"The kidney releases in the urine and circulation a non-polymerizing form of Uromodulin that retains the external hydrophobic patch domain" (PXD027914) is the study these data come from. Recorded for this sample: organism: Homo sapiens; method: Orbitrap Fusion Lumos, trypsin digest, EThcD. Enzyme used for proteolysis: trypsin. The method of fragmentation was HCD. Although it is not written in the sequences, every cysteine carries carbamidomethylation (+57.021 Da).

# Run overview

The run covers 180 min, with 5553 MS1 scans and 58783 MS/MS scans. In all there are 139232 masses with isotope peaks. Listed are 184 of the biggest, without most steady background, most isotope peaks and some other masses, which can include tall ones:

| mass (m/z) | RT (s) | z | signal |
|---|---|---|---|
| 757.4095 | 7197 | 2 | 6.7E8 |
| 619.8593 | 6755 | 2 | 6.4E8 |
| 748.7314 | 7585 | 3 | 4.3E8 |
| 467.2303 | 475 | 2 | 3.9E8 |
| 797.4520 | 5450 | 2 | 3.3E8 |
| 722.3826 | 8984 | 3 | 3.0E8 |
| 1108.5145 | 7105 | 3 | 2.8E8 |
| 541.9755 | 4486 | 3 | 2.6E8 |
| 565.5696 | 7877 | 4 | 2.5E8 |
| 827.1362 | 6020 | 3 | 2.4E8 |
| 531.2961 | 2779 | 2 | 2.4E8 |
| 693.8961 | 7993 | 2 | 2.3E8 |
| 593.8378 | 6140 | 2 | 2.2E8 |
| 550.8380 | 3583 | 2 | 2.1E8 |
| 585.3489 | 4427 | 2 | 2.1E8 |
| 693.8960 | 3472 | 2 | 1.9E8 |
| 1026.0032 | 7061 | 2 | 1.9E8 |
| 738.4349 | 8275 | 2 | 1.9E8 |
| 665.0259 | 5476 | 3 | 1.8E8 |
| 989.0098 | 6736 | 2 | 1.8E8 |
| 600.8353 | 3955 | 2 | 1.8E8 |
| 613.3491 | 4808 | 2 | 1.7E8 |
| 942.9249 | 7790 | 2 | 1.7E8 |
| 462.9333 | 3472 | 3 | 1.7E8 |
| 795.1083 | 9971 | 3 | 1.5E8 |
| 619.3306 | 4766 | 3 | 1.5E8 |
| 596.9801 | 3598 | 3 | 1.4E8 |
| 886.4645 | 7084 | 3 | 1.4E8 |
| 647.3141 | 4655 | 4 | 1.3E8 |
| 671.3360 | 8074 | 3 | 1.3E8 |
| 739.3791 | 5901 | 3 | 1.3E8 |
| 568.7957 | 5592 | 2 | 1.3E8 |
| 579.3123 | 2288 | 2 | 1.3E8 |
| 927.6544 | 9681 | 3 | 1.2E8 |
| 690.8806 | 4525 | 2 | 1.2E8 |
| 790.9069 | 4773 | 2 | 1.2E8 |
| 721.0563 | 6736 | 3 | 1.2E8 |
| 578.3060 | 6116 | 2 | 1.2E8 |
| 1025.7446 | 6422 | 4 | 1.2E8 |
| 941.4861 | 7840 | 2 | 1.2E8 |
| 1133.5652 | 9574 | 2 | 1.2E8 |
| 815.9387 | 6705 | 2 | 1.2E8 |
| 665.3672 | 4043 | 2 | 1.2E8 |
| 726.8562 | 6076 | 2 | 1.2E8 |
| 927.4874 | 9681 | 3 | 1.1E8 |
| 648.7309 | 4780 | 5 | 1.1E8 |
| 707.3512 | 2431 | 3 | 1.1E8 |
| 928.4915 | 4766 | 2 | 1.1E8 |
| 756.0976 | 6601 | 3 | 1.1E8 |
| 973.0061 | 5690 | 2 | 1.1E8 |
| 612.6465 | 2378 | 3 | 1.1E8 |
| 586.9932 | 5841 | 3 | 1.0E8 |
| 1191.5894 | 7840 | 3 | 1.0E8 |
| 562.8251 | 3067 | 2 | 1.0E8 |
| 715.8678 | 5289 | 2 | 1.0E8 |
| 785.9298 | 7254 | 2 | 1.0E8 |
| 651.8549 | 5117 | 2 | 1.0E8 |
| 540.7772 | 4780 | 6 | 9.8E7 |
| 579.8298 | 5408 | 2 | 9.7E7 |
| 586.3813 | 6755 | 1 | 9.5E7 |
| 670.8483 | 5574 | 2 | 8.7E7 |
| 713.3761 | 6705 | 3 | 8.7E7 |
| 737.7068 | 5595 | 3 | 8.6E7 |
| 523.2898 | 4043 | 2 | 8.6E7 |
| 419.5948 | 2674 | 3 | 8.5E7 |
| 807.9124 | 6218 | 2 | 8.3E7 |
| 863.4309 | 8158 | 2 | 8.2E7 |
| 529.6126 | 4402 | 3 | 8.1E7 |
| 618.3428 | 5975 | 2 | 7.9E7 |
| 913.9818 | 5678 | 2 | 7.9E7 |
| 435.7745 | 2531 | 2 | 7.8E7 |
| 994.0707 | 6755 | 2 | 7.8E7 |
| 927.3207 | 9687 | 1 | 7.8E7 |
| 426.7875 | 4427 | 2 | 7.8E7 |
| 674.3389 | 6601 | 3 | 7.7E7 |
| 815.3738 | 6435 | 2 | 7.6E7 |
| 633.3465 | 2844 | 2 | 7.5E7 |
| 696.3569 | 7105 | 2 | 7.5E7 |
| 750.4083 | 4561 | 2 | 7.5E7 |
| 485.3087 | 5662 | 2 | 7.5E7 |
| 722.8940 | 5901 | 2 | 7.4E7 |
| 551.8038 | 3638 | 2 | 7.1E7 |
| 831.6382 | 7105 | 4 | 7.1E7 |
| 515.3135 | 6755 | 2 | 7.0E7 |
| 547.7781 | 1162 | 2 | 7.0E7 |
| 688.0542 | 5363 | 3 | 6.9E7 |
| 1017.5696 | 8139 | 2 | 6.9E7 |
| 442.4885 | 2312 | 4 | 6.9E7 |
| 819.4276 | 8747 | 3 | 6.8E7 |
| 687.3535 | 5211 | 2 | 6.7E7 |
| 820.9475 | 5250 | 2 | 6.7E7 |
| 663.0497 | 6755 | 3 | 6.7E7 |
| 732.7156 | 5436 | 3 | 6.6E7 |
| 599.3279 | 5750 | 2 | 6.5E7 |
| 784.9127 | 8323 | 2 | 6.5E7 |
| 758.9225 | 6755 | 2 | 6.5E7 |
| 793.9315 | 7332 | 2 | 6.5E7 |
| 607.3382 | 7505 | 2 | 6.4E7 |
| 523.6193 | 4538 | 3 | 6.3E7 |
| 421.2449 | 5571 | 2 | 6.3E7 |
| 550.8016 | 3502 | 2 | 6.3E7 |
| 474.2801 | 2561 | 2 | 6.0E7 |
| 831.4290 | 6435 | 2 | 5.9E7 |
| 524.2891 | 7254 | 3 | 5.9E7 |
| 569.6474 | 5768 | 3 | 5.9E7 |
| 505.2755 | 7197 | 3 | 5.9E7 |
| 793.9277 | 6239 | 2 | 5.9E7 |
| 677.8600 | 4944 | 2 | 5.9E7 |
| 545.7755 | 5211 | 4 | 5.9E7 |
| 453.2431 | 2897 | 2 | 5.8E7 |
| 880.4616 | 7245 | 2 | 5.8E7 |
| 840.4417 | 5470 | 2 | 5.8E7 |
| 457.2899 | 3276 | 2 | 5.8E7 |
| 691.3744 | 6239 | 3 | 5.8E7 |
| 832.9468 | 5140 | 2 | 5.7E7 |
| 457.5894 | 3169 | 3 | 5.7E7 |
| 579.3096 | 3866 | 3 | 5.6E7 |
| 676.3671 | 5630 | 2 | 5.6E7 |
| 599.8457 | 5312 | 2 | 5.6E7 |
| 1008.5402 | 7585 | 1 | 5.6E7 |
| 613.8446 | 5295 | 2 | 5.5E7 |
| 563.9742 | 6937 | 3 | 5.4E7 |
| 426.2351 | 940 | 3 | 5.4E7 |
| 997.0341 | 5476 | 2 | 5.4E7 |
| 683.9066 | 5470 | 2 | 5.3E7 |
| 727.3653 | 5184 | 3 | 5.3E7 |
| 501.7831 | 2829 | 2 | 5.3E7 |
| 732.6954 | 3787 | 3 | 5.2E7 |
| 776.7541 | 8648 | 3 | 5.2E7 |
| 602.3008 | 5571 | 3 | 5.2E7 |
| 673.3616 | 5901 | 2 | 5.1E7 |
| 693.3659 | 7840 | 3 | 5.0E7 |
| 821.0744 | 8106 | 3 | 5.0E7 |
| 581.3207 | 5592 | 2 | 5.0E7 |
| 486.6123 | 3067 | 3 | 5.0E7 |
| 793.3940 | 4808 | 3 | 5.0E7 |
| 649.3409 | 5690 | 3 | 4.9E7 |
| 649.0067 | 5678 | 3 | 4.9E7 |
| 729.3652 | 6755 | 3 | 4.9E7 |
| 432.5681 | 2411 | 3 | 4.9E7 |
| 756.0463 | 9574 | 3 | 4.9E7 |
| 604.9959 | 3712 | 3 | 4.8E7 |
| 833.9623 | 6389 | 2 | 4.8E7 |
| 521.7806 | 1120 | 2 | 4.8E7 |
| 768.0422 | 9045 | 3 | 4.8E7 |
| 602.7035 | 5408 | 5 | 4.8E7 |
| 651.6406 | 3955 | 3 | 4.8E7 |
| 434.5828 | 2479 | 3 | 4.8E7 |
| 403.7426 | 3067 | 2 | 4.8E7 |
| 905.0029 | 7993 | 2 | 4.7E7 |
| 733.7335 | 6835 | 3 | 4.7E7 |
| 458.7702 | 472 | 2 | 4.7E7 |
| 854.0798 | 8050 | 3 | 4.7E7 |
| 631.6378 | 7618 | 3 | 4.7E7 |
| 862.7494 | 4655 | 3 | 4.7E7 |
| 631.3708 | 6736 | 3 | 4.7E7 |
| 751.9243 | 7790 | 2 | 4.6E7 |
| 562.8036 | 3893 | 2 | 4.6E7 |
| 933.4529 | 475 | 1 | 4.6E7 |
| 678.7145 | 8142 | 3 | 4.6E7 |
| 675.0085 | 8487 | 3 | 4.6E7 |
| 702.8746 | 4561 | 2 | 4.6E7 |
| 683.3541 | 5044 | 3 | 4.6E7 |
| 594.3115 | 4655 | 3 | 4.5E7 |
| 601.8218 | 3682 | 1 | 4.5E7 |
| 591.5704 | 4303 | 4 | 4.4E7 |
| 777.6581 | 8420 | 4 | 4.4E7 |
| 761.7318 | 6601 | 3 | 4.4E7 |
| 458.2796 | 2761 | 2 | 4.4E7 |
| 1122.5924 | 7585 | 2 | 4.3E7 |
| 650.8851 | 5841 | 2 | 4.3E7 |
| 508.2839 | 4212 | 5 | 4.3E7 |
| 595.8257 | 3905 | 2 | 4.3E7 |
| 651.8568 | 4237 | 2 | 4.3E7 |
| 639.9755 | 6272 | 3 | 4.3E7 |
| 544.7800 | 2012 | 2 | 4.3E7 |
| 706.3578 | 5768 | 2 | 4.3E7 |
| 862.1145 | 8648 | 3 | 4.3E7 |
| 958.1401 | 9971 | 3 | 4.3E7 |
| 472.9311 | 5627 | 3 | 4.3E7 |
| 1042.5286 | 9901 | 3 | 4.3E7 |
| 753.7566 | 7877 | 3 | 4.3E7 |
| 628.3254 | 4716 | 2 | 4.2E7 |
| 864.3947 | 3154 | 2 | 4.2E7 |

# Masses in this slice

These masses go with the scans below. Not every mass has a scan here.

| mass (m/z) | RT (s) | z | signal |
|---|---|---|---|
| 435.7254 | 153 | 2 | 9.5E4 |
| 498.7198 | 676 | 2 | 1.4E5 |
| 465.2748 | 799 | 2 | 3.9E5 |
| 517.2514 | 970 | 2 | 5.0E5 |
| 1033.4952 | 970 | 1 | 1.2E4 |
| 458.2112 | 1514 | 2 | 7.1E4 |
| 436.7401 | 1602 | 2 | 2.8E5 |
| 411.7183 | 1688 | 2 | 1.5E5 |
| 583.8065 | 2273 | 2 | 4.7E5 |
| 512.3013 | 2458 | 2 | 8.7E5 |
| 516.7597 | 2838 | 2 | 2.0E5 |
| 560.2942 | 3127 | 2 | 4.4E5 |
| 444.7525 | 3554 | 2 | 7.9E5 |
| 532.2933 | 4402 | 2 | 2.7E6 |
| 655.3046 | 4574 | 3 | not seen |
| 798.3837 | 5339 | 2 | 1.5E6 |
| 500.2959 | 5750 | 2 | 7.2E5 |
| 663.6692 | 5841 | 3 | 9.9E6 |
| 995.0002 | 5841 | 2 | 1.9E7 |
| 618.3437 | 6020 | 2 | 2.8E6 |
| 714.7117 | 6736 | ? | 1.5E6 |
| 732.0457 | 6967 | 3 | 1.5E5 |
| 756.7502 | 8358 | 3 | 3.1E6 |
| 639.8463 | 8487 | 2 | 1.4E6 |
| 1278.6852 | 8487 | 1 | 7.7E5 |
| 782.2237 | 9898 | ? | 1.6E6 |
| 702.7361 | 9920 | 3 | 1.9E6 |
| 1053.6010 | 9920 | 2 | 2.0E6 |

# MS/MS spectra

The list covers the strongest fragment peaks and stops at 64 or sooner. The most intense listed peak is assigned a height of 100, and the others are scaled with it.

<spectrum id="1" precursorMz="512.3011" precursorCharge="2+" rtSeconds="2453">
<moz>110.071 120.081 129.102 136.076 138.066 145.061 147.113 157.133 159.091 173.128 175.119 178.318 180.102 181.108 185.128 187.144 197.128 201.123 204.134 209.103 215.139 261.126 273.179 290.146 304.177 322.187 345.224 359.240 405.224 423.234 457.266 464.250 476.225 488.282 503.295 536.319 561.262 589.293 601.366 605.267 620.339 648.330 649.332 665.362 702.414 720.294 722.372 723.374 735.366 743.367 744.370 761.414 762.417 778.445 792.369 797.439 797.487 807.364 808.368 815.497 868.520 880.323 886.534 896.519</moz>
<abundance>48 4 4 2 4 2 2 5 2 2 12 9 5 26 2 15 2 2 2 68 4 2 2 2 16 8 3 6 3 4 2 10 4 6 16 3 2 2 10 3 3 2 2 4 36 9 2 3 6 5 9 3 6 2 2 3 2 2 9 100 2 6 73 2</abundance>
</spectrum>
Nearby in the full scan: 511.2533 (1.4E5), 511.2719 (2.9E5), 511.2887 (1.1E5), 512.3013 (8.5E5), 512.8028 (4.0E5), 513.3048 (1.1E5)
Candidates:
1. HALTLELAR (0.99)
Explained peaks: imm H at 110.071 | int. AL-CO at 157.133 | y1 at 175.119 | a2 at 181.108 | int. AL at 185.128 | int. LT-CO at 187.144 | int. LT-H2O at 197.128 | b2 at 209.103 | int. LT at 215.139 | b3-H2O at 304.177 | b3 at 322.187 | y3 at 359.240 | b4-H2O at 405.224 | b4 at 423.234 | int. LTLE at 457.266 | y4 at 488.282 | p-H2O++ at 503.295 | b5 at 536.319 | y5 at 601.366 | b6 at 665.362 | y6 at 702.414 | b7 at 778.445 | y7-H2O at 797.487 | y7 at 815.497 | y8-H2O at 868.520 | y8 at 886.534

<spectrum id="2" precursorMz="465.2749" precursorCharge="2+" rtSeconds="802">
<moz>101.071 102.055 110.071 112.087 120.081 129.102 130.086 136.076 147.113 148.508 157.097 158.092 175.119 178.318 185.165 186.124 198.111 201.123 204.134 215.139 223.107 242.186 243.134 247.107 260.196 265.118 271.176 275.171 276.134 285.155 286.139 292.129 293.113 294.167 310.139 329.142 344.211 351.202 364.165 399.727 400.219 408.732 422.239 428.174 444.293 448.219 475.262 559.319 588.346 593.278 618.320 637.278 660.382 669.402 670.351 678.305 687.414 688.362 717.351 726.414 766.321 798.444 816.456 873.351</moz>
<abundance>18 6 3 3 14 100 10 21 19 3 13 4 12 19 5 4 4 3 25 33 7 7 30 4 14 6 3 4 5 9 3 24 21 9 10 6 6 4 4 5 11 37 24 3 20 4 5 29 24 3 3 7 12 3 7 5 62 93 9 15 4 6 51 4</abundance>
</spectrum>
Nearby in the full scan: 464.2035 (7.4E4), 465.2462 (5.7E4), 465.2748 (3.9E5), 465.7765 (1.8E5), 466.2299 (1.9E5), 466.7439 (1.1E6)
Candidates:
1. LEVIRDGK (0.99)
Explained peaks: imm E at 102.055 | imm R-NH3 at 112.087 | y1-H2O at 129.102 | y1-NH3 at 130.086 | y1 at 147.113 | y2-H2O at 186.124 | y2 at 204.134 | a2 at 215.139 | b2 at 243.134 | y6++ at 344.211 | y7-H2O++ at 399.727 | y7-NH3++ at 400.219 | y7++ at 408.732 | y4 at 475.262 | y5 at 588.346 | y6-H2O at 669.402 | y6 at 687.414 | b6 at 726.414 | y7-H2O at 798.444 | y7 at 816.456

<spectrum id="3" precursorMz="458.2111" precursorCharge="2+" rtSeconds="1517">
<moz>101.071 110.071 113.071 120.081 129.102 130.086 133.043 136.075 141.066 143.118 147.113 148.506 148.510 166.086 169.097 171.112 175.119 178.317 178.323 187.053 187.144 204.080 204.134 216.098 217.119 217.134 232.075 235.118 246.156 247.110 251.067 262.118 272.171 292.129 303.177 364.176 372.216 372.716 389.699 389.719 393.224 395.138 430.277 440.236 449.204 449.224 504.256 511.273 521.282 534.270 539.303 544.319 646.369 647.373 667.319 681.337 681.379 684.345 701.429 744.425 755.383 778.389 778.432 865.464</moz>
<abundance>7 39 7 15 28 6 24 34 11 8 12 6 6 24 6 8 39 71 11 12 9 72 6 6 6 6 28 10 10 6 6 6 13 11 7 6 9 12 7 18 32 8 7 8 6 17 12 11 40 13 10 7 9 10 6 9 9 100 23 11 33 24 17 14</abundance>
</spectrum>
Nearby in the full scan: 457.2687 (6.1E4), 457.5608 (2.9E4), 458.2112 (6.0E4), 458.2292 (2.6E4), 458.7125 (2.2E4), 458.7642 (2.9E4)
Candidates:
1. CAYQFAR (0.99)
Explained peaks: imm Q at 101.071 | imm F at 120.081 | a1 at 133.043 | imm Y at 136.075 | y1 at 175.119 | a2 at 204.080 | b2 at 232.075 | y2 at 246.156 | int. YQ at 292.129 | y3 at 393.224 | b3 at 395.138 | p-H2O++ at 449.204 | y4-NH3 at 504.256 | y4 at 521.282 | y5-NH3 at 667.319 | y5 at 684.345 | y6 at 755.383

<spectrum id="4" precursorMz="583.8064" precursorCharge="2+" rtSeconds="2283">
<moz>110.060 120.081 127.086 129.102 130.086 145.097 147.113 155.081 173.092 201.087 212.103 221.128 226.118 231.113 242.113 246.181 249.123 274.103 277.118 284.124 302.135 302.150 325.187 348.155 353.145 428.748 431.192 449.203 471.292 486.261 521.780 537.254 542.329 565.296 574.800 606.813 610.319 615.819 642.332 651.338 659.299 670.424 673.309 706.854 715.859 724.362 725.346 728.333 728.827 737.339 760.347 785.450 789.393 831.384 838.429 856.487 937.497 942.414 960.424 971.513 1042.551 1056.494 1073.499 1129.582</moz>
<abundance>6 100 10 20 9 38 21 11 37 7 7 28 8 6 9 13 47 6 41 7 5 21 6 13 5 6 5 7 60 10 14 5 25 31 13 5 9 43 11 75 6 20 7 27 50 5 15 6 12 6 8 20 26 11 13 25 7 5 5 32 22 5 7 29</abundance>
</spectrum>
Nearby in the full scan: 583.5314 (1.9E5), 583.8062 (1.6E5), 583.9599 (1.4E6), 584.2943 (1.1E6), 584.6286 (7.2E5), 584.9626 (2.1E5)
Candidates:
1. QTVLDTYQAK (0.90)
Explained peaks: y1-H2O at 129.102 | y1-NH3 at 130.086 | y1 at 147.113 | b2-H2O at 212.103 | p-H2O++ at 574.800 | y5 at 610.319 | y6 at 725.346 | y7 at 838.429 | y8 at 937.497
Looks chimeric with: ATFEATSADADKAPQVK (3+), giving b2 at 173.092 | y2 at 246.181 | b4 at 449.203 | y4 at 471.292 | y5 at 542.329 | y6 at 670.424 | y7 at 785.450 | y8 at 856.487 | y9 at 971.513 | y10 at 1042.551 | y11 at 1129.582

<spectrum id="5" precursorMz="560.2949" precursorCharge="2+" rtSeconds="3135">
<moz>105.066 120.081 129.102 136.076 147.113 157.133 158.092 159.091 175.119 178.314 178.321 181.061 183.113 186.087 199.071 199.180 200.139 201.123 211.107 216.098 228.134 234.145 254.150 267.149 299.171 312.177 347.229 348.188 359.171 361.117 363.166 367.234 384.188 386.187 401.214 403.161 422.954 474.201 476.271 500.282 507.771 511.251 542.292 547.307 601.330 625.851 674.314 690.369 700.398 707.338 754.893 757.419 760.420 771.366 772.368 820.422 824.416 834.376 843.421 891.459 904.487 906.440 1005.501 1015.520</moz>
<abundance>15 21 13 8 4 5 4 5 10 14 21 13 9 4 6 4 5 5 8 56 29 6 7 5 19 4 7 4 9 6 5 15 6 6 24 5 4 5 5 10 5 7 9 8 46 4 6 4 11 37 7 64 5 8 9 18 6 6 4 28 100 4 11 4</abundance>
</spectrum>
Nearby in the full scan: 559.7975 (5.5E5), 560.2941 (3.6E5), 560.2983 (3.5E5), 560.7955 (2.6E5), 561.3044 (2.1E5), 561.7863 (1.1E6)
Candidates:
1. SQFGVTVPER (0.99)
Explained peaks: imm F at 120.081 | y1-NH3 at 158.092 | y1 at 175.119 | int. VT-H2O at 183.113 | b2-NH3 at 199.071 | int. VT at 201.123 | b2 at 216.098 | b3 at 363.166 | y3-NH3 at 384.188 | y3 at 401.214 | b4-NH3 at 403.161 | y4 at 500.282 | y9-H2O++ at 507.771 | y5 at 601.330 | y6 at 700.398 | y7 at 757.419 | y8 at 904.487 | y9-NH3 at 1015.520

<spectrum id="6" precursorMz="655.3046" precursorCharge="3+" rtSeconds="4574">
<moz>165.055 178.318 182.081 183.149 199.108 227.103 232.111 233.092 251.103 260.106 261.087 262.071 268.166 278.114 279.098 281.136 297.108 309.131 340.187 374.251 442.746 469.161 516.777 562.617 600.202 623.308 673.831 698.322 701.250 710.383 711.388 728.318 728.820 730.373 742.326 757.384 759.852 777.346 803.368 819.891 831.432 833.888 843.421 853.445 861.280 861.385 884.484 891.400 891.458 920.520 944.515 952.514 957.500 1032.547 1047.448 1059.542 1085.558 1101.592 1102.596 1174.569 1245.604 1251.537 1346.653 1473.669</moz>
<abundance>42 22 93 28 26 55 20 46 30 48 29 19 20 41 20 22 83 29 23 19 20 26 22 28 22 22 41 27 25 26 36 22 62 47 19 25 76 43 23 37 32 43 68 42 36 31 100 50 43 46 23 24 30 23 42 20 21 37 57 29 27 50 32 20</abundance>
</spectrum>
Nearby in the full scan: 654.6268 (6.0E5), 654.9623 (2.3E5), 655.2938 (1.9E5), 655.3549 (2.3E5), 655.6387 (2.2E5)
Candidates:
1. VCVSPGIGFGEYGDDHVR (0.90)
Explained peaks: a2 at 232.111 | b2 at 260.106 | y6 at 698.322 | y14++ at 759.852 | y15++ at 803.368 | y7 at 861.385 | y9 at 1047.448 | y11 at 1251.537
Looks chimeric with: GGGHCMTCPIIRDPIDY (3+), giving y1 at 182.081 | y2 at 297.108 | b4 at 309.131 | b5 at 469.161 | b6 at 600.202 | b7 at 701.250 | b8 at 861.280 | y7 at 891.458 | y9 at 1101.592

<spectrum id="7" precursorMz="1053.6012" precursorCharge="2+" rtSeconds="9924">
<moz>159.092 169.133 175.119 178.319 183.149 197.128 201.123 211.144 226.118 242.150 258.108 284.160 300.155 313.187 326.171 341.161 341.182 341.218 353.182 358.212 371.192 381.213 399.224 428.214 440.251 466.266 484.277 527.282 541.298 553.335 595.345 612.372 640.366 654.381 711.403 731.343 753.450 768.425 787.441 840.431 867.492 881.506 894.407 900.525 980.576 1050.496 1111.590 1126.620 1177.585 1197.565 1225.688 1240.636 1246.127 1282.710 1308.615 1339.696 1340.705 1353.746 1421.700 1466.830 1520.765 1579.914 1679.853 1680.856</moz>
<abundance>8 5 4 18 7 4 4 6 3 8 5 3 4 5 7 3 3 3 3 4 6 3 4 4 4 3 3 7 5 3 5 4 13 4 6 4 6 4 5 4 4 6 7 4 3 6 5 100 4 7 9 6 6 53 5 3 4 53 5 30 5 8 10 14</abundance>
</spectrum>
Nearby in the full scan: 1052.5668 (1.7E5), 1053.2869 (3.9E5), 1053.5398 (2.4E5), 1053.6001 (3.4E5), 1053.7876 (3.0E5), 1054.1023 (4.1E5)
Candidates:
1. VGIEQLIAGVPELSQLANVR (0.50)
2. VGIEQLIAGVPELSQIANVR (0.50)
Explained peaks (best match): int. VP-CO at 169.133 | y1 at 175.119 | int. VP at 197.128 | int. LS at 201.123 | int. QL at 242.150 | int. EQ at 258.108 | int. GIE at 300.155 | int. QLA at 313.187 | int. VPE at 326.171 | int. IAGV at 341.218 | int. IEQ-H2O at 353.182 | int. IEQ at 371.192 | b4-H2O at 381.213 | b4 at 399.224 | int. GIEQ at 428.214 | int. IEQL at 484.277 | b5 at 527.282 | a6 at 612.372 | b6 at 640.366 | b7 at 753.450 | y7 at 787.441 | b9 at 881.506 | y8 at 900.525 | b10 at 980.576 | y10 at 1126.620 | y11 at 1225.688 | y12 at 1282.710 | y13 at 1353.746 | y14 at 1466.830 | y15 at 1579.914

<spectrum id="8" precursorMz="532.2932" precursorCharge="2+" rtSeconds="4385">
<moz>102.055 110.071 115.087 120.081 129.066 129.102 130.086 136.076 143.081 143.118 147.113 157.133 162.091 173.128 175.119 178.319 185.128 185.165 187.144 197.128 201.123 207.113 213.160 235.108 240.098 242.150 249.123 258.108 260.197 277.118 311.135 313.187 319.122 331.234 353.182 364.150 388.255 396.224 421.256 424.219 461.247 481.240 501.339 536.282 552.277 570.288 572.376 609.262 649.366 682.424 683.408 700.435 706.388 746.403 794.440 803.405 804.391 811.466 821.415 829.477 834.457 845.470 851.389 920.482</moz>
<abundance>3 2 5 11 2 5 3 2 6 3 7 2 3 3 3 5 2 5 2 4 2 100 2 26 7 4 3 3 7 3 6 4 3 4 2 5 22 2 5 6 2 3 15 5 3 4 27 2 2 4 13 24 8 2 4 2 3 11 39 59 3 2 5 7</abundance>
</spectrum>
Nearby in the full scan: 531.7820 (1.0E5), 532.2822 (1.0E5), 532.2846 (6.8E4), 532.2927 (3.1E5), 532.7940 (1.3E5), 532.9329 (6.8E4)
Candidates:
1. SFEQALGALK (0.99)
Explained peaks: imm E at 102.055 | imm F at 120.081 | int. GA at 129.066 | y1-H2O at 129.102 | y1-NH3 at 130.086 | y1 at 147.113 | int. AL-CO at 157.133 | int. AL at 185.128 | a2 at 207.113 | b2 at 235.108 | int. EQ-H2O at 240.098 | int. ALG at 242.150 | int. FE-CO at 249.123 | int. EQ at 258.108 | y2 at 260.197 | int. FE at 277.118 | int. QAL at 313.187 | y3 at 331.234 | b3 at 364.150 | y4 at 388.255 | y5 at 501.339 | y6 at 572.376 | y7-NH3 at 683.408 | y7 at 700.435 | b8 at 804.391 | y8-H2O at 811.466 | y8 at 829.477

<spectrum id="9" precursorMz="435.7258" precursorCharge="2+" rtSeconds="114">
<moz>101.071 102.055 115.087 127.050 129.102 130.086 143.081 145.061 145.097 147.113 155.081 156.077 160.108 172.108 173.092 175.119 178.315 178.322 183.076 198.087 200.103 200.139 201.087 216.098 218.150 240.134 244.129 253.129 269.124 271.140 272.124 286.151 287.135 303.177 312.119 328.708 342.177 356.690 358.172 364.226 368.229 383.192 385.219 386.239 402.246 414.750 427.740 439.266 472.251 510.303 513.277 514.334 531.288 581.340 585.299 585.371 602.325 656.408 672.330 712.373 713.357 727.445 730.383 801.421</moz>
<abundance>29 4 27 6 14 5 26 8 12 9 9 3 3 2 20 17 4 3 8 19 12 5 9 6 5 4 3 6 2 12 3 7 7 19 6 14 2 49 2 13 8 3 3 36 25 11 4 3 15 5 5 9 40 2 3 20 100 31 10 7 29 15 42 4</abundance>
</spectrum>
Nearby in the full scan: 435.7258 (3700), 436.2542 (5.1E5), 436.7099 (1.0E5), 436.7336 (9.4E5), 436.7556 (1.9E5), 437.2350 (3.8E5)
Candidates:
1. SAQAGPSPR (0.25)
2. PGLDANQR (0.05)
Explained peaks (best match): imm Q at 101.071 | y1 at 175.119 | b3-H2O at 269.124 | b3 at 287.135 | y3-NH3 at 342.177 | y7++ at 356.690 | b4 at 358.172 | y5 at 513.277 | y7 at 712.373

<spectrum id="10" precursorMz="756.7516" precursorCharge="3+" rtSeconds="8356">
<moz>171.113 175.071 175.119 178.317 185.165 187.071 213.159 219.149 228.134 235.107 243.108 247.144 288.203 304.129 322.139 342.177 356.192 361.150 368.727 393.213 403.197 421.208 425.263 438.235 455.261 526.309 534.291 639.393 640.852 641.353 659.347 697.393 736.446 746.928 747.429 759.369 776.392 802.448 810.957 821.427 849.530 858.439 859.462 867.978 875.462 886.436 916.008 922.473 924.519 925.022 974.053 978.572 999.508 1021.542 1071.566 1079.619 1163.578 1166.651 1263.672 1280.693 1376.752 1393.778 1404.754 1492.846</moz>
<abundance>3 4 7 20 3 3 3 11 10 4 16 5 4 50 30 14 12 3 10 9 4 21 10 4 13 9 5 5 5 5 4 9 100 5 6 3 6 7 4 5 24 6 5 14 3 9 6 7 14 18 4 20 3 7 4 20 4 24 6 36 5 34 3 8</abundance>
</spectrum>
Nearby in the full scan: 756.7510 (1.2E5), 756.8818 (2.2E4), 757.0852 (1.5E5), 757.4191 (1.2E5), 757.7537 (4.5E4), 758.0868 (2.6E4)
Candidates:
1. SSFVLNQVLNSTELPLTHLR (0.99)
Explained peaks: b2 at 175.071 | y1 at 175.119 | int. VL-CO at 185.165 | int. VL at 213.159 | int. FV-CO at 219.149 | int. LN at 228.134 | int. SF at 235.107 | int. NQ at 243.108 | int. FV at 247.144 | y2 at 288.203 | b3-H2O at 304.129 | b3 at 322.139 | int. NQV at 342.177 | int. LNQ at 356.192 | y6++ at 368.727 | a4 at 393.213 | b4-H2O at 403.197 | b4 at 421.208 | y3 at 425.263 | int. VLNQ at 455.261 | y4 at 526.309 | b5 at 534.291 | y5 at 639.393 | y11++ at 640.852 | y11++ M+1 at 641.353 | y12++ at 697.393 | y6 at 736.446 | y13++ at 746.928 | y13++ M+1 at 747.429 | b7-NH3 at 759.369 | b7 at 776.392 | y14-NH3++ at 802.448 | y14++ at 810.957 | y7 at 849.530 | b8-NH3 at 858.439 | y15-NH3++ at 859.462 | y15++ at 867.978 | b8 at 875.462 | y16-NH3++ at 916.008 | y16++ at 924.519 | y16++ M+1 at 925.022 | y17++ at 974.053 | y8 at 978.572 | y9 at 1079.619 | y10 at 1166.651 | y11-NH3 at 1263.672 | y11 at 1280.693 | y12-NH3 at 1376.752 | y12 at 1393.778 | y13 at 1492.846

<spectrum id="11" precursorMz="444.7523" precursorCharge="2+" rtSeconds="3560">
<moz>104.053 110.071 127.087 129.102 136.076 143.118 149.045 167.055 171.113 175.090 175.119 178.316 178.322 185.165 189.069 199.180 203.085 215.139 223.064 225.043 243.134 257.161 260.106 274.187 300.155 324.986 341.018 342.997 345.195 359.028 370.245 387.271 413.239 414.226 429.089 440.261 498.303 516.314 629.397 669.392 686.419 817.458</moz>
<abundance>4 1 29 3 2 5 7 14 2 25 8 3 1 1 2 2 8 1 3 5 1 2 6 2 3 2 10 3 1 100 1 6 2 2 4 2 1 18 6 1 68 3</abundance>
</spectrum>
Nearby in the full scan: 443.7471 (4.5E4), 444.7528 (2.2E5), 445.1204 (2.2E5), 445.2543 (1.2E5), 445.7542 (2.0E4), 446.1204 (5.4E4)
Candidates:
1. AMGIELVR (0.99)
Explained peaks: imm M at 104.053 | int. GI-CO at 143.118 | int. GI at 171.113 | a2 at 175.090 | y1 at 175.119 | int. MG at 189.069 | b2 at 203.085 | int. IE-CO at 215.139 | int. IE at 243.134 | y2-NH3 at 257.161 | b3 at 260.106 | y2 at 274.187 | int. GIE at 300.155 | y3-NH3 at 370.245 | y3 at 387.271 | int. GIEL at 413.239 | y4-H2O at 498.303 | y4 at 516.314 | y5 at 629.397 | y6-NH3 at 669.392 | y6 at 686.419 | y7 at 817.458

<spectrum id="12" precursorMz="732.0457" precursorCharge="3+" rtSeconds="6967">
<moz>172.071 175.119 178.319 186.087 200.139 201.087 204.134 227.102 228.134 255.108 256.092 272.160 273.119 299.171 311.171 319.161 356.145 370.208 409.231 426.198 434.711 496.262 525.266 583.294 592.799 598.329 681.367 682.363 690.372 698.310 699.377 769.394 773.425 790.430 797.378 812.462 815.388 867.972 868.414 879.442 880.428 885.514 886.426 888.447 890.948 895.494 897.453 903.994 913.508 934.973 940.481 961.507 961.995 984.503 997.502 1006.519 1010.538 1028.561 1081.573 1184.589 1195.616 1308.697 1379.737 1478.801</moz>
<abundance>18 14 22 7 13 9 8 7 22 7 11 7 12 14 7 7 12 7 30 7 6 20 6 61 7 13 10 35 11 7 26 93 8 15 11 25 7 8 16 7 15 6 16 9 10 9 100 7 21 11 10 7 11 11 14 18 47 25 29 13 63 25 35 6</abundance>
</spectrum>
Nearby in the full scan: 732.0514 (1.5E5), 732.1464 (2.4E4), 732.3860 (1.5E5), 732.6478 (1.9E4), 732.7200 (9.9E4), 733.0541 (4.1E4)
Candidates:
1. NGTDGGLTVAINALQSVSSPHR (0.99)
Explained peaks: b2 at 172.071 | y1 at 175.119 | int. NA at 186.087 | int. IN-CO at 200.139 | int. IN at 228.134 | b3-H2O at 255.108 | b3-NH3 at 256.092 | int. GLT at 272.160 | b3 at 273.119 | int. AIN at 299.171 | int. AINA at 370.208 | y3 at 409.231 | y4 at 496.262 | y5 at 583.294 | y13-H2O++ at 681.367 | y6 at 682.363 | y13++ at 690.372 | b8-H2O at 698.310 | y7 at 769.394 | y15++ at 790.430 | b9-H2O at 797.378 | b9 at 815.388 | b10-H2O at 868.414 | y8-H2O at 879.442 | y8-NH3 at 880.428 | b10 at 886.426 | y8 at 897.453 | y18++ at 903.994 | y19++ at 961.507 | y9 at 1010.538 | y10 at 1081.573 | b13 at 1184.589 | y11 at 1195.616 | y12 at 1308.697 | y13 at 1379.737 | y14 at 1478.801

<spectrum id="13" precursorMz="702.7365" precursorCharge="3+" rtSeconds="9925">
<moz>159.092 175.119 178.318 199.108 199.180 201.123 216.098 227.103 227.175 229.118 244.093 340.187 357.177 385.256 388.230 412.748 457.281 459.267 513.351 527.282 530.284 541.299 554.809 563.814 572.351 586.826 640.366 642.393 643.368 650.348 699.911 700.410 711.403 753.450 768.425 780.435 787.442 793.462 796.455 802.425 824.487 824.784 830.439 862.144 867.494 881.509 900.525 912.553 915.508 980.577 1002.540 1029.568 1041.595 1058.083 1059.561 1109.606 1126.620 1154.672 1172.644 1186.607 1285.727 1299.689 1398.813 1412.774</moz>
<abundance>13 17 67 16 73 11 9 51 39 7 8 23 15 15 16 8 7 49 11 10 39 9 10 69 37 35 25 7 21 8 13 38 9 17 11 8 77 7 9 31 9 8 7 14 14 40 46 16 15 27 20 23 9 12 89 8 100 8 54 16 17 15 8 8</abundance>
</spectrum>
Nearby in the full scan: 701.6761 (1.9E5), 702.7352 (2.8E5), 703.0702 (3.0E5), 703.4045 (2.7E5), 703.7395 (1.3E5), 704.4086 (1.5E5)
Candidates:
1. VGIEQLIAGVPELSQLANVR (0.50)
2. VGIEQLIAGVPELSQIANVR (0.50)
Explained peaks (best match): y1 at 175.119 | int. PE-CO at 199.108 | int. LI-CO at 199.180 | int. LS at 201.123 | int. SQ at 216.098 | int. PE at 227.103 | int. LI at 227.175 | int. PEL at 340.187 | y3 at 388.230 | y4 at 459.267 | b5 at 527.282 | y10-H2O++ at 554.809 | y10++ at 563.814 | y5 at 572.351 | b6 at 640.366 | y6 at 700.410 | b7 at 753.450 | y7 at 787.442 | b8 at 824.487 | b9 at 881.509 | y8 at 900.525 | b10 at 980.577 | y9 at 1029.568 | y10 at 1126.620

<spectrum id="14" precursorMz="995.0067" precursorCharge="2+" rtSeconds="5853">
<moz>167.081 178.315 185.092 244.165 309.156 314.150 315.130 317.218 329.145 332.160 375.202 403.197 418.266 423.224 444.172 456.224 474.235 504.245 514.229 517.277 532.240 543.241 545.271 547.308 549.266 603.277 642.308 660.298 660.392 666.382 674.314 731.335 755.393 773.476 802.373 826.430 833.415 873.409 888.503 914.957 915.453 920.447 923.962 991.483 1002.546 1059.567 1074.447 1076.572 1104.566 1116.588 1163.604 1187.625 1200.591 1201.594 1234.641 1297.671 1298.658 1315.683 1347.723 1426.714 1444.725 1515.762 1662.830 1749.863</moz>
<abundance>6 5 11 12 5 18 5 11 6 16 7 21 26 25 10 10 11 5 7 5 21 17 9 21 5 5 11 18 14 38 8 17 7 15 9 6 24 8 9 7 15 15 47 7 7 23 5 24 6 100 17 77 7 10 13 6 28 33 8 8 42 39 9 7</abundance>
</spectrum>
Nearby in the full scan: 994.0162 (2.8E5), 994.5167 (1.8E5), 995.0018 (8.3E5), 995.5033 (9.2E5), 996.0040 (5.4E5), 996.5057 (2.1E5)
Candidates:
1. AAPSFAEQAGGNDLLETGIK (0.90)
Explained peaks: int. PS-H2O at 167.081 | int. PS at 185.092 | b4-H2O at 309.156 | int. PSF-H2O at 314.150 | y3 at 317.218 | int. AEQ at 329.145 | int. PSF at 332.160 | int. APSF at 403.197 | y4 at 418.266 | b5-H2O at 456.224 | b5 at 474.235 | a6 at 517.277 | int. PSFAE at 532.240 | b6 at 545.271 | y5 at 547.308 | int. PSFAEQ at 660.298 | y6 at 660.392 | b7 at 674.314 | y7 at 773.476 | b8 at 802.373 | b9 at 873.409 | y8 at 888.503 | y18-H2O++ at 914.957 | y18-NH3++ at 915.453 | y18++ at 923.962 | y9 at 1002.546 | y10 at 1059.567 | y11 at 1116.588 | y12 at 1187.625 | y13-H2O at 1297.671 | y13-NH3 at 1298.658 | y13 at 1315.683 | y14-H2O at 1426.714 | y14 at 1444.725 | y15 at 1515.762 | y16 at 1662.830 | y17 at 1749.863

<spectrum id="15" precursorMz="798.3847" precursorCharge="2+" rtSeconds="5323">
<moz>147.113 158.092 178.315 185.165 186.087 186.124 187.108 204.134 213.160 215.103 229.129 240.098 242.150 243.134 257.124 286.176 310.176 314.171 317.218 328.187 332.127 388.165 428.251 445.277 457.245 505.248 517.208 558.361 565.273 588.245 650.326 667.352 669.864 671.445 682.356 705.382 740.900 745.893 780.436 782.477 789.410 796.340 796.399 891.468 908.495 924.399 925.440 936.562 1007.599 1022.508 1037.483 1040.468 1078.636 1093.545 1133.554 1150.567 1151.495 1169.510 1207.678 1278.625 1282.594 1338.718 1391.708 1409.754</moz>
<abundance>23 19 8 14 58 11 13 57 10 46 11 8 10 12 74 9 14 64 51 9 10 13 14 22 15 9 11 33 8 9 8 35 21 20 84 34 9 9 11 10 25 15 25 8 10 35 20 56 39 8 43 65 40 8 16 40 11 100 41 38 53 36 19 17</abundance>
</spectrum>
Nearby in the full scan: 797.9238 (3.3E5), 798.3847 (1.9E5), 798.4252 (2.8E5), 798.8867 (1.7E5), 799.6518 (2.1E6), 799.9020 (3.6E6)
Candidates:
1. VDVLEDENPGAFYK (0.99)
Explained peaks: y1 at 147.113 | a2 at 187.108 | b2 at 215.103 | a3 at 286.176 | y2 at 310.176 | b3 at 314.171 | int. DVL at 328.187 | y3 at 457.245 | y6 at 682.356 | y7 at 796.399 | y8 at 925.440 | y9 at 1040.468 | y10-H2O at 1151.495 | y10 at 1169.510 | y11 at 1282.594
Looks chimeric with: NAAMEAAHQILQLGK (2+), giving b2 at 186.087 | y2 at 204.134 | b3 at 257.124 | y3 at 317.218 | b4 at 388.165 | y4 at 445.277 | b5 at 517.208 | y5 at 558.361 | b6 at 588.245 | y6 at 671.445 | b8 at 796.340 | b9 at 924.399 | y8 at 936.562 | y9 at 1007.599 | b10 at 1037.483 | y10 at 1078.636 | b11 at 1150.567 | y11 at 1207.678 | b12 at 1278.625 | y12 at 1338.718 | b13 at 1391.708 | y13 at 1409.754

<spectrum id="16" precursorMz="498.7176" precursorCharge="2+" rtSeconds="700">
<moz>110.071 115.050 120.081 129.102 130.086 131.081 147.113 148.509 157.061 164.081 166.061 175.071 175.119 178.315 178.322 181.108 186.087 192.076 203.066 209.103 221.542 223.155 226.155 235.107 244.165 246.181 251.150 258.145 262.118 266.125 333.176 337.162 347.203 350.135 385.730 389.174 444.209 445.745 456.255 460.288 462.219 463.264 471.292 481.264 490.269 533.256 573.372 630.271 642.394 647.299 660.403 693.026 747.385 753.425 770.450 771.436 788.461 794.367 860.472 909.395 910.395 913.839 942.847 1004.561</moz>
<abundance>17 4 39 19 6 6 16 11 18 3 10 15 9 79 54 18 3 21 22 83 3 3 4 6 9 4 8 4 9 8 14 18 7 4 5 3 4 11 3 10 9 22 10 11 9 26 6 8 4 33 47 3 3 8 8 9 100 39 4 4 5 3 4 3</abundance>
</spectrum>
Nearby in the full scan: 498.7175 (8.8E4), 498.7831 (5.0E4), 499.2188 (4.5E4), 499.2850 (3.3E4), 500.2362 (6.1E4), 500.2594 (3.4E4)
Candidates:
1. SDFNAEGEK (0.99)
Explained peaks: imm F at 120.081 | y1-H2O at 129.102 | y1-NH3 at 130.086 | y1 at 147.113 | a2 at 175.071 | b2 at 203.066 | y2-H2O at 258.145 | y3 at 333.176 | b3 at 350.135 | y7-NH3++ at 389.174 | y4-H2O at 444.209 | y4 at 462.219 | y5 at 533.256 | y6-NH3 at 630.271 | y6 at 647.299 | y7 at 794.367 | y8 at 909.395

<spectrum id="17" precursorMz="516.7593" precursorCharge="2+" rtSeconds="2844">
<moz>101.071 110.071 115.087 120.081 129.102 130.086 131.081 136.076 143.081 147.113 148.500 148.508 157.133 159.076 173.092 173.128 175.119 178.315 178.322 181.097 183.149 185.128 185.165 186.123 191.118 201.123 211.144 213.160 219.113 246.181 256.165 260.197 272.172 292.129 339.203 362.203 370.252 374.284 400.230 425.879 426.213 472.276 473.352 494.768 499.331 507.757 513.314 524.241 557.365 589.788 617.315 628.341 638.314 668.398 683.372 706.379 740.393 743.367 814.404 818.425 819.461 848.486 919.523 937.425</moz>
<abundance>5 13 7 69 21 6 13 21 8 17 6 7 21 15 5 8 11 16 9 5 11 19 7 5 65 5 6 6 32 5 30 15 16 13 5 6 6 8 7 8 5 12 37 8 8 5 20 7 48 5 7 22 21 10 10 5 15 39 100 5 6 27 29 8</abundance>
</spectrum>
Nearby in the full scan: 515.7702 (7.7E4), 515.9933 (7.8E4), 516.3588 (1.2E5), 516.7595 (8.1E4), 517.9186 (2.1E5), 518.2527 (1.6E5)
Candidates:
1. AFADDLQPR (0.99)
Explained peaks: imm Q at 101.071 | imm F at 120.081 | y1 at 175.119 | a2 at 191.118 | b2 at 219.113 | y2 at 272.172 | int. LQP at 339.203 | y3 at 400.230 | p-H2O++ at 507.757 | y4 at 513.314 | y5 at 628.341 | y6 at 743.367 | y7 at 814.404

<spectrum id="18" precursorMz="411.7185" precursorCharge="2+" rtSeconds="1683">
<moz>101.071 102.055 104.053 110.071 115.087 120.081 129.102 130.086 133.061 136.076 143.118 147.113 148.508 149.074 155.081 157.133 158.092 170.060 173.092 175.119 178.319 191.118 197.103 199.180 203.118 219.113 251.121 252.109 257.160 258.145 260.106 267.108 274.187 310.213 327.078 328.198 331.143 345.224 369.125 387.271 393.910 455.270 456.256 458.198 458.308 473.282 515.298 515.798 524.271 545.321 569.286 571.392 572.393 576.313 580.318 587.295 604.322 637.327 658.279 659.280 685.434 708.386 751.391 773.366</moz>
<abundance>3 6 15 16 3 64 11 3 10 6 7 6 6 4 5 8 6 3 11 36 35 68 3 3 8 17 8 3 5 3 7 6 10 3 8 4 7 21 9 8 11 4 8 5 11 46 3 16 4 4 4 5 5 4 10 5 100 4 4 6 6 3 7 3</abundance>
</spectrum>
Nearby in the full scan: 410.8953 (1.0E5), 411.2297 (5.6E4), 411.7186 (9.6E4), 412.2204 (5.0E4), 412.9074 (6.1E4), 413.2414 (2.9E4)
Candidates:
1. AFMQAVR (0.99)
Explained peaks: imm Q at 101.071 | imm M at 104.053 | imm F at 120.081 | y1-NH3 at 158.092 | y1 at 175.119 | a2 at 191.118 | b2 at 219.113 | y2-NH3 at 257.160 | int. MQ at 260.106 | y2 at 274.187 | y3-NH3 at 328.198 | int. MQA at 331.143 | y3 at 345.224 | y4-H2O at 455.270 | y4-NH3 at 456.256 | y4 at 473.282 | y5-NH3 at 587.295 | y5 at 604.322 | y6 at 751.391
Looks chimeric with: AEGREDIAIVR (3+), giving y3 at 387.271 | y4 at 458.308 | y5 at 571.392 | b6 at 658.279

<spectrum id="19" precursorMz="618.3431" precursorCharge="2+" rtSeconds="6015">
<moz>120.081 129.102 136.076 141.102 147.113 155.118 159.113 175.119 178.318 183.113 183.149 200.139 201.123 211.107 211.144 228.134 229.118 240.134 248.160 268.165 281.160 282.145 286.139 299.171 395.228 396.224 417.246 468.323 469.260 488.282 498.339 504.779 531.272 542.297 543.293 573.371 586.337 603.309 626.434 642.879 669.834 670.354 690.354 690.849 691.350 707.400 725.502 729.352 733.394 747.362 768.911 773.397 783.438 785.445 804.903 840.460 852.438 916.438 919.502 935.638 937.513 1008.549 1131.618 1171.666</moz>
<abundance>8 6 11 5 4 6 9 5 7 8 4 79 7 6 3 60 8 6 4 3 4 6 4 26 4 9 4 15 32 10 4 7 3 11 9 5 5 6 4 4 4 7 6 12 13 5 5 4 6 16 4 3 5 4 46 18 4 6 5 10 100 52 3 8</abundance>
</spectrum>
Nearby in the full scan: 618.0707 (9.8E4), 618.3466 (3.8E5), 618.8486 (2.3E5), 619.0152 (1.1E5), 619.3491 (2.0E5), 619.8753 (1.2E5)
Candidates:
1. NIAPGLQFFTK (0.99)
Explained peaks: imm F at 120.081 | y1-H2O at 129.102 | y1 at 147.113 | a2 at 200.139 | b2-NH3 at 211.107 | b2 at 228.134 | y2 at 248.160 | int. PGL at 268.165 | b3-H2O at 281.160 | b3-NH3 at 282.145 | b3 at 299.171 | y3 at 395.228 | b4 at 396.224 | y8++ at 469.260 | y9++ at 504.779 | y4 at 542.297 | int. PGLQF at 543.293 | y5 at 670.354 | y6 at 783.438 | y7 at 840.460 | y8-H2O at 919.502 | y8 at 937.513 | y9 at 1008.549
Looks chimeric with: LLRDDRYEVYGLDIGSDAIER (4+), giving y1 at 175.119 | y3 at 417.246 | y4 at 488.282 | y5 at 603.309 | y7 at 747.362

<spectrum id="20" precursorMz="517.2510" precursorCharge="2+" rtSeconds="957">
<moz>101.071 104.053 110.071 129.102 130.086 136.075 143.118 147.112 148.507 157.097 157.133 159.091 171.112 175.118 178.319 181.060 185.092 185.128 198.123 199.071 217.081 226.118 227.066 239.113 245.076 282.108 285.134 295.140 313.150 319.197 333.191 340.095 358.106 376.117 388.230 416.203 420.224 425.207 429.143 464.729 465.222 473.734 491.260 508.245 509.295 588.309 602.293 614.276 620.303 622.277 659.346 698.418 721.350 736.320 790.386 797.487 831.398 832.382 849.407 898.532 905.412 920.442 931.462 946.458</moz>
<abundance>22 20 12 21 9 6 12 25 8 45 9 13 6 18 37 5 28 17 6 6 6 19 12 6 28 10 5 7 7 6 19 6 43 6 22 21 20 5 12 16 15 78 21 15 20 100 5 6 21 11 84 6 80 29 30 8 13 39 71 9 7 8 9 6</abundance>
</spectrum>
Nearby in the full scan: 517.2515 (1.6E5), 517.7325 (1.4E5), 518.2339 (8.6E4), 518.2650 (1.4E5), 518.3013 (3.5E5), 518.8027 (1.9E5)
Candidates:
1. SPQTEASWK (0.99)
Explained peaks: imm Q at 101.071 | y1-H2O at 129.102 | y1-NH3 at 130.086 | y1 at 147.112 | a2 at 157.097 | imm W at 159.091 | b2 at 185.092 | int. PQ-CO at 198.123 | int. PQ at 226.118 | b3-H2O at 295.140 | b3 at 313.150 | y2 at 333.191 | y7-H2O++ at 416.203 | y3 at 420.224 | y7++ at 425.207 | y8-H2O++ at 464.729 | y8-NH3++ at 465.222 | y8++ at 473.734 | y4 at 491.260 | p-H2O++ at 508.245 | y5-H2O at 602.293 | b6 at 614.276 | y5 at 620.303 | y6 at 721.350 | y7-H2O at 831.398 | y7-NH3 at 832.382 | y7 at 849.407 | y8 at 946.458
Looks chimeric with: EDMAAENVR (2+), giving y1 at 175.118 | b2 at 245.076 | b3 at 376.117 | y3 at 388.230 | y5 at 588.309 | y6 at 659.346 | y7 at 790.386 | y8 at 905.412

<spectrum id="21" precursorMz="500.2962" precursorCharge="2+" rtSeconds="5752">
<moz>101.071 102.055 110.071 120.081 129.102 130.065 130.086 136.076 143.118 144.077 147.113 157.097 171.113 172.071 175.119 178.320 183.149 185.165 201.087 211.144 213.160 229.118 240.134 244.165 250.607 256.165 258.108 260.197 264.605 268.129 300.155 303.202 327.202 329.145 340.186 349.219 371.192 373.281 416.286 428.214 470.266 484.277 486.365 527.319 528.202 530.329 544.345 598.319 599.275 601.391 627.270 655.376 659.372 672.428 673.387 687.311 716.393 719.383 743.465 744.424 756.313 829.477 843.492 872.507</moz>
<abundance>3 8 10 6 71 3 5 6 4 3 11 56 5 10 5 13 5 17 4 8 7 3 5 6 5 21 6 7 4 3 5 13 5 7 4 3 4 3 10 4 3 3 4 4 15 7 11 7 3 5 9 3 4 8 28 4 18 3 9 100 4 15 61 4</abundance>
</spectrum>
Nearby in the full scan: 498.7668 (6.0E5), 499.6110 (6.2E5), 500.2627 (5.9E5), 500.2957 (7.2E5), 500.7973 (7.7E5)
Candidates:
1. [Carbamyl]-IVAEQLGVK (0.85)
Explained peaks: imm Q at 101.071 | imm E at 102.055 | a1 at 129.102 | y1-NH3 at 130.086 | int. VA-CO at 143.118 | y1 at 147.113 | b1 at 157.097 | int. VA at 171.113 | int. AE at 201.087 | b2 at 256.165 | int. EQ at 258.108 | int. VAE at 300.155 | y3 at 303.202 | b3 at 327.202 | int. AEQ at 329.145 | int. EQL at 371.192 | y4 at 416.286 | int. VAEQ at 428.214 | y5-NH3 at 527.319 | y5 at 544.345 | y6-H2O at 655.376 | y6 at 673.387 | y7 at 744.424 | y8 at 843.492

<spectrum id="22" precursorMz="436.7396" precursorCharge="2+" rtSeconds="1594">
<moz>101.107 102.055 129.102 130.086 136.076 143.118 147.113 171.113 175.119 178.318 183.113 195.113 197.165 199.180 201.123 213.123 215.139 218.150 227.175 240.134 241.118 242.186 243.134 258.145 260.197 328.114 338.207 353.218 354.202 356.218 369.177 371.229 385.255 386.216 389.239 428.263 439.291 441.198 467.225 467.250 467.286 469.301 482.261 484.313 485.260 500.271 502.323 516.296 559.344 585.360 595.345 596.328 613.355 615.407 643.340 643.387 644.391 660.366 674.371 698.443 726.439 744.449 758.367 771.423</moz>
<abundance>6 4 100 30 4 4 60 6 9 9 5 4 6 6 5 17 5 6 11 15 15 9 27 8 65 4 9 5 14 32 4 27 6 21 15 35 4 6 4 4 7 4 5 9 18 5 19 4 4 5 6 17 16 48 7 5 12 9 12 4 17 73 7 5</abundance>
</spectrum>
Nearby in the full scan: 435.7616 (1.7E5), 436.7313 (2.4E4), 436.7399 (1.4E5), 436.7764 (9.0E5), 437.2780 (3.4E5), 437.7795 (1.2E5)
Candidates:
1. TPDDIIAK (0.80)
2. TPDEVIAK (0.15)
Explained peaks (best match): imm K at 101.107 | y1-H2O at 129.102 | y1-NH3 at 130.086 | y1 at 147.113 | a2 at 171.113 | y2-NH3 at 201.123 | y2 at 218.150 | y7++ at 386.216 | y5 at 559.344 | y6 at 674.371 | y7 at 771.423
Looks chimeric with: KELLELK (2+), giving b2 at 258.145 | y2 at 260.197 | b3 at 371.229 | y3 at 389.239 | b4 at 484.313 | y4 at 502.323 | b5 at 613.355 | y5 at 615.407 | b6 at 726.439 | y6 at 744.449

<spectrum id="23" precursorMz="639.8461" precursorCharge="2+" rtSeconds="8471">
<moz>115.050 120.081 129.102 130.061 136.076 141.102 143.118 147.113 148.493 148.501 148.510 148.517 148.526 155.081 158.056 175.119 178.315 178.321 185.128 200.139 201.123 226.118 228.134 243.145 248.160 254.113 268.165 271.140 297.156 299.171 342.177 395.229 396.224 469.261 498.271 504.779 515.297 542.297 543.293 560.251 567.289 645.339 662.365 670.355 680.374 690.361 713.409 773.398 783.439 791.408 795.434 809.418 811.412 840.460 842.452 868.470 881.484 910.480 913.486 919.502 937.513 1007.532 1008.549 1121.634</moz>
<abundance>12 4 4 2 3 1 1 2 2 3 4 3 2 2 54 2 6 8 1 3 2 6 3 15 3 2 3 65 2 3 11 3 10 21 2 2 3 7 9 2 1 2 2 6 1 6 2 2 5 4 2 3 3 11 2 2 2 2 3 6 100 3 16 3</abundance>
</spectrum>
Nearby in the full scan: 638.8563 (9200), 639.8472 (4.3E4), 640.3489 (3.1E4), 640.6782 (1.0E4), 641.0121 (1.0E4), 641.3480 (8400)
Compared with scan 19, the neutral mass is about 43.01 Da heavier. Recurring here: scan 19's y4, y5, y6, y7, y8, y8++, y9 and y9++. Moved by the same mass: scan 19's b2 to 271.140, b3 to 342.177.
Candidates:
1. [Carbamyl]-NIAPGLQFFTK (0.85)
Explained peaks: imm F at 120.081 | y1-H2O at 129.102 | a1 at 130.061 | y1 at 147.113 | int. PG at 155.081 | b1 at 158.056 | int. IA at 185.128 | int. APG at 226.118 | a2 at 243.145 | y2 at 248.160 | b2-NH3 at 254.113 | int. PGL at 268.165 | b2 at 271.140 | int. GLQ at 299.171 | b3 at 342.177 | y3 at 395.229 | int. PGLQ at 396.224 | y8++ at 469.261 | y9++ at 504.779 | y4 at 542.297 | int. PGLQF at 543.293 | y5 at 670.355 | int. PGLQFF at 690.361 | y6 at 783.439 | y7 at 840.460 | y8-H2O at 919.502 | y8 at 937.513 | y9 at 1008.549 | y10 at 1121.634

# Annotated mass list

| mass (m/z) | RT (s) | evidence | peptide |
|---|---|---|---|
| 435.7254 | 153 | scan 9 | SAQAGPSPR (only a guess) |
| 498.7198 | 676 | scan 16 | SDFNAEGEK |
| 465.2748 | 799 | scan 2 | LEVIRDGK |
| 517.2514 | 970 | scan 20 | SPQTEASWK |
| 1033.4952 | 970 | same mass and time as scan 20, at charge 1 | SPQTEASWK |
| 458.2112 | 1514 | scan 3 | CAYQFAR |
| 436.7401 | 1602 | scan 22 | TPDDIIAK (uncertain) |
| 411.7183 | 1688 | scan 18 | AFMQAVR |
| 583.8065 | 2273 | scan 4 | QTVLDTYQAK |
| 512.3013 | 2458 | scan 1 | HALTLELAR |
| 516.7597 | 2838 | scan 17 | AFADDLQPR |
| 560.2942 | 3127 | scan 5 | SQFGVTVPER |
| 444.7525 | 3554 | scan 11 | AMGIELVR |
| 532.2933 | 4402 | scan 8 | SFEQALGALK |
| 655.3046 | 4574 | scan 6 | VCVSPGIGFGEYGDDHVR |
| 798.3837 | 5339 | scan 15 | VDVLEDENPGAFYK |
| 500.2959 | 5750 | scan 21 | [Carbamyl]-IVAEQLGVK |
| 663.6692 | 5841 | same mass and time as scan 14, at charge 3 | AAPSFAEQAGGNDLLETGIK |
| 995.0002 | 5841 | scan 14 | AAPSFAEQAGGNDLLETGIK |
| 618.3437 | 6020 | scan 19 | NIAPGLQFFTK |
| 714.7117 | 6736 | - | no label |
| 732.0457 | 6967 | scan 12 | NGTDGGLTVAINALQSVSSPHR |
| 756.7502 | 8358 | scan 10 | SSFVLNQVLNSTELPLTHLR |
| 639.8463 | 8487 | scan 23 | [Carbamyl]-NIAPGLQFFTK |
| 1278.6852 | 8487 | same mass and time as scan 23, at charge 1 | [Carbamyl]-NIAPGLQFFTK |
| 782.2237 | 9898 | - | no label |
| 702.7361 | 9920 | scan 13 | VGIEQLIAGVPELSQLANVR (I or L uncertain) |
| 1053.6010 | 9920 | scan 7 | VGIEQLIAGVPELSQLANVR (I or L uncertain) |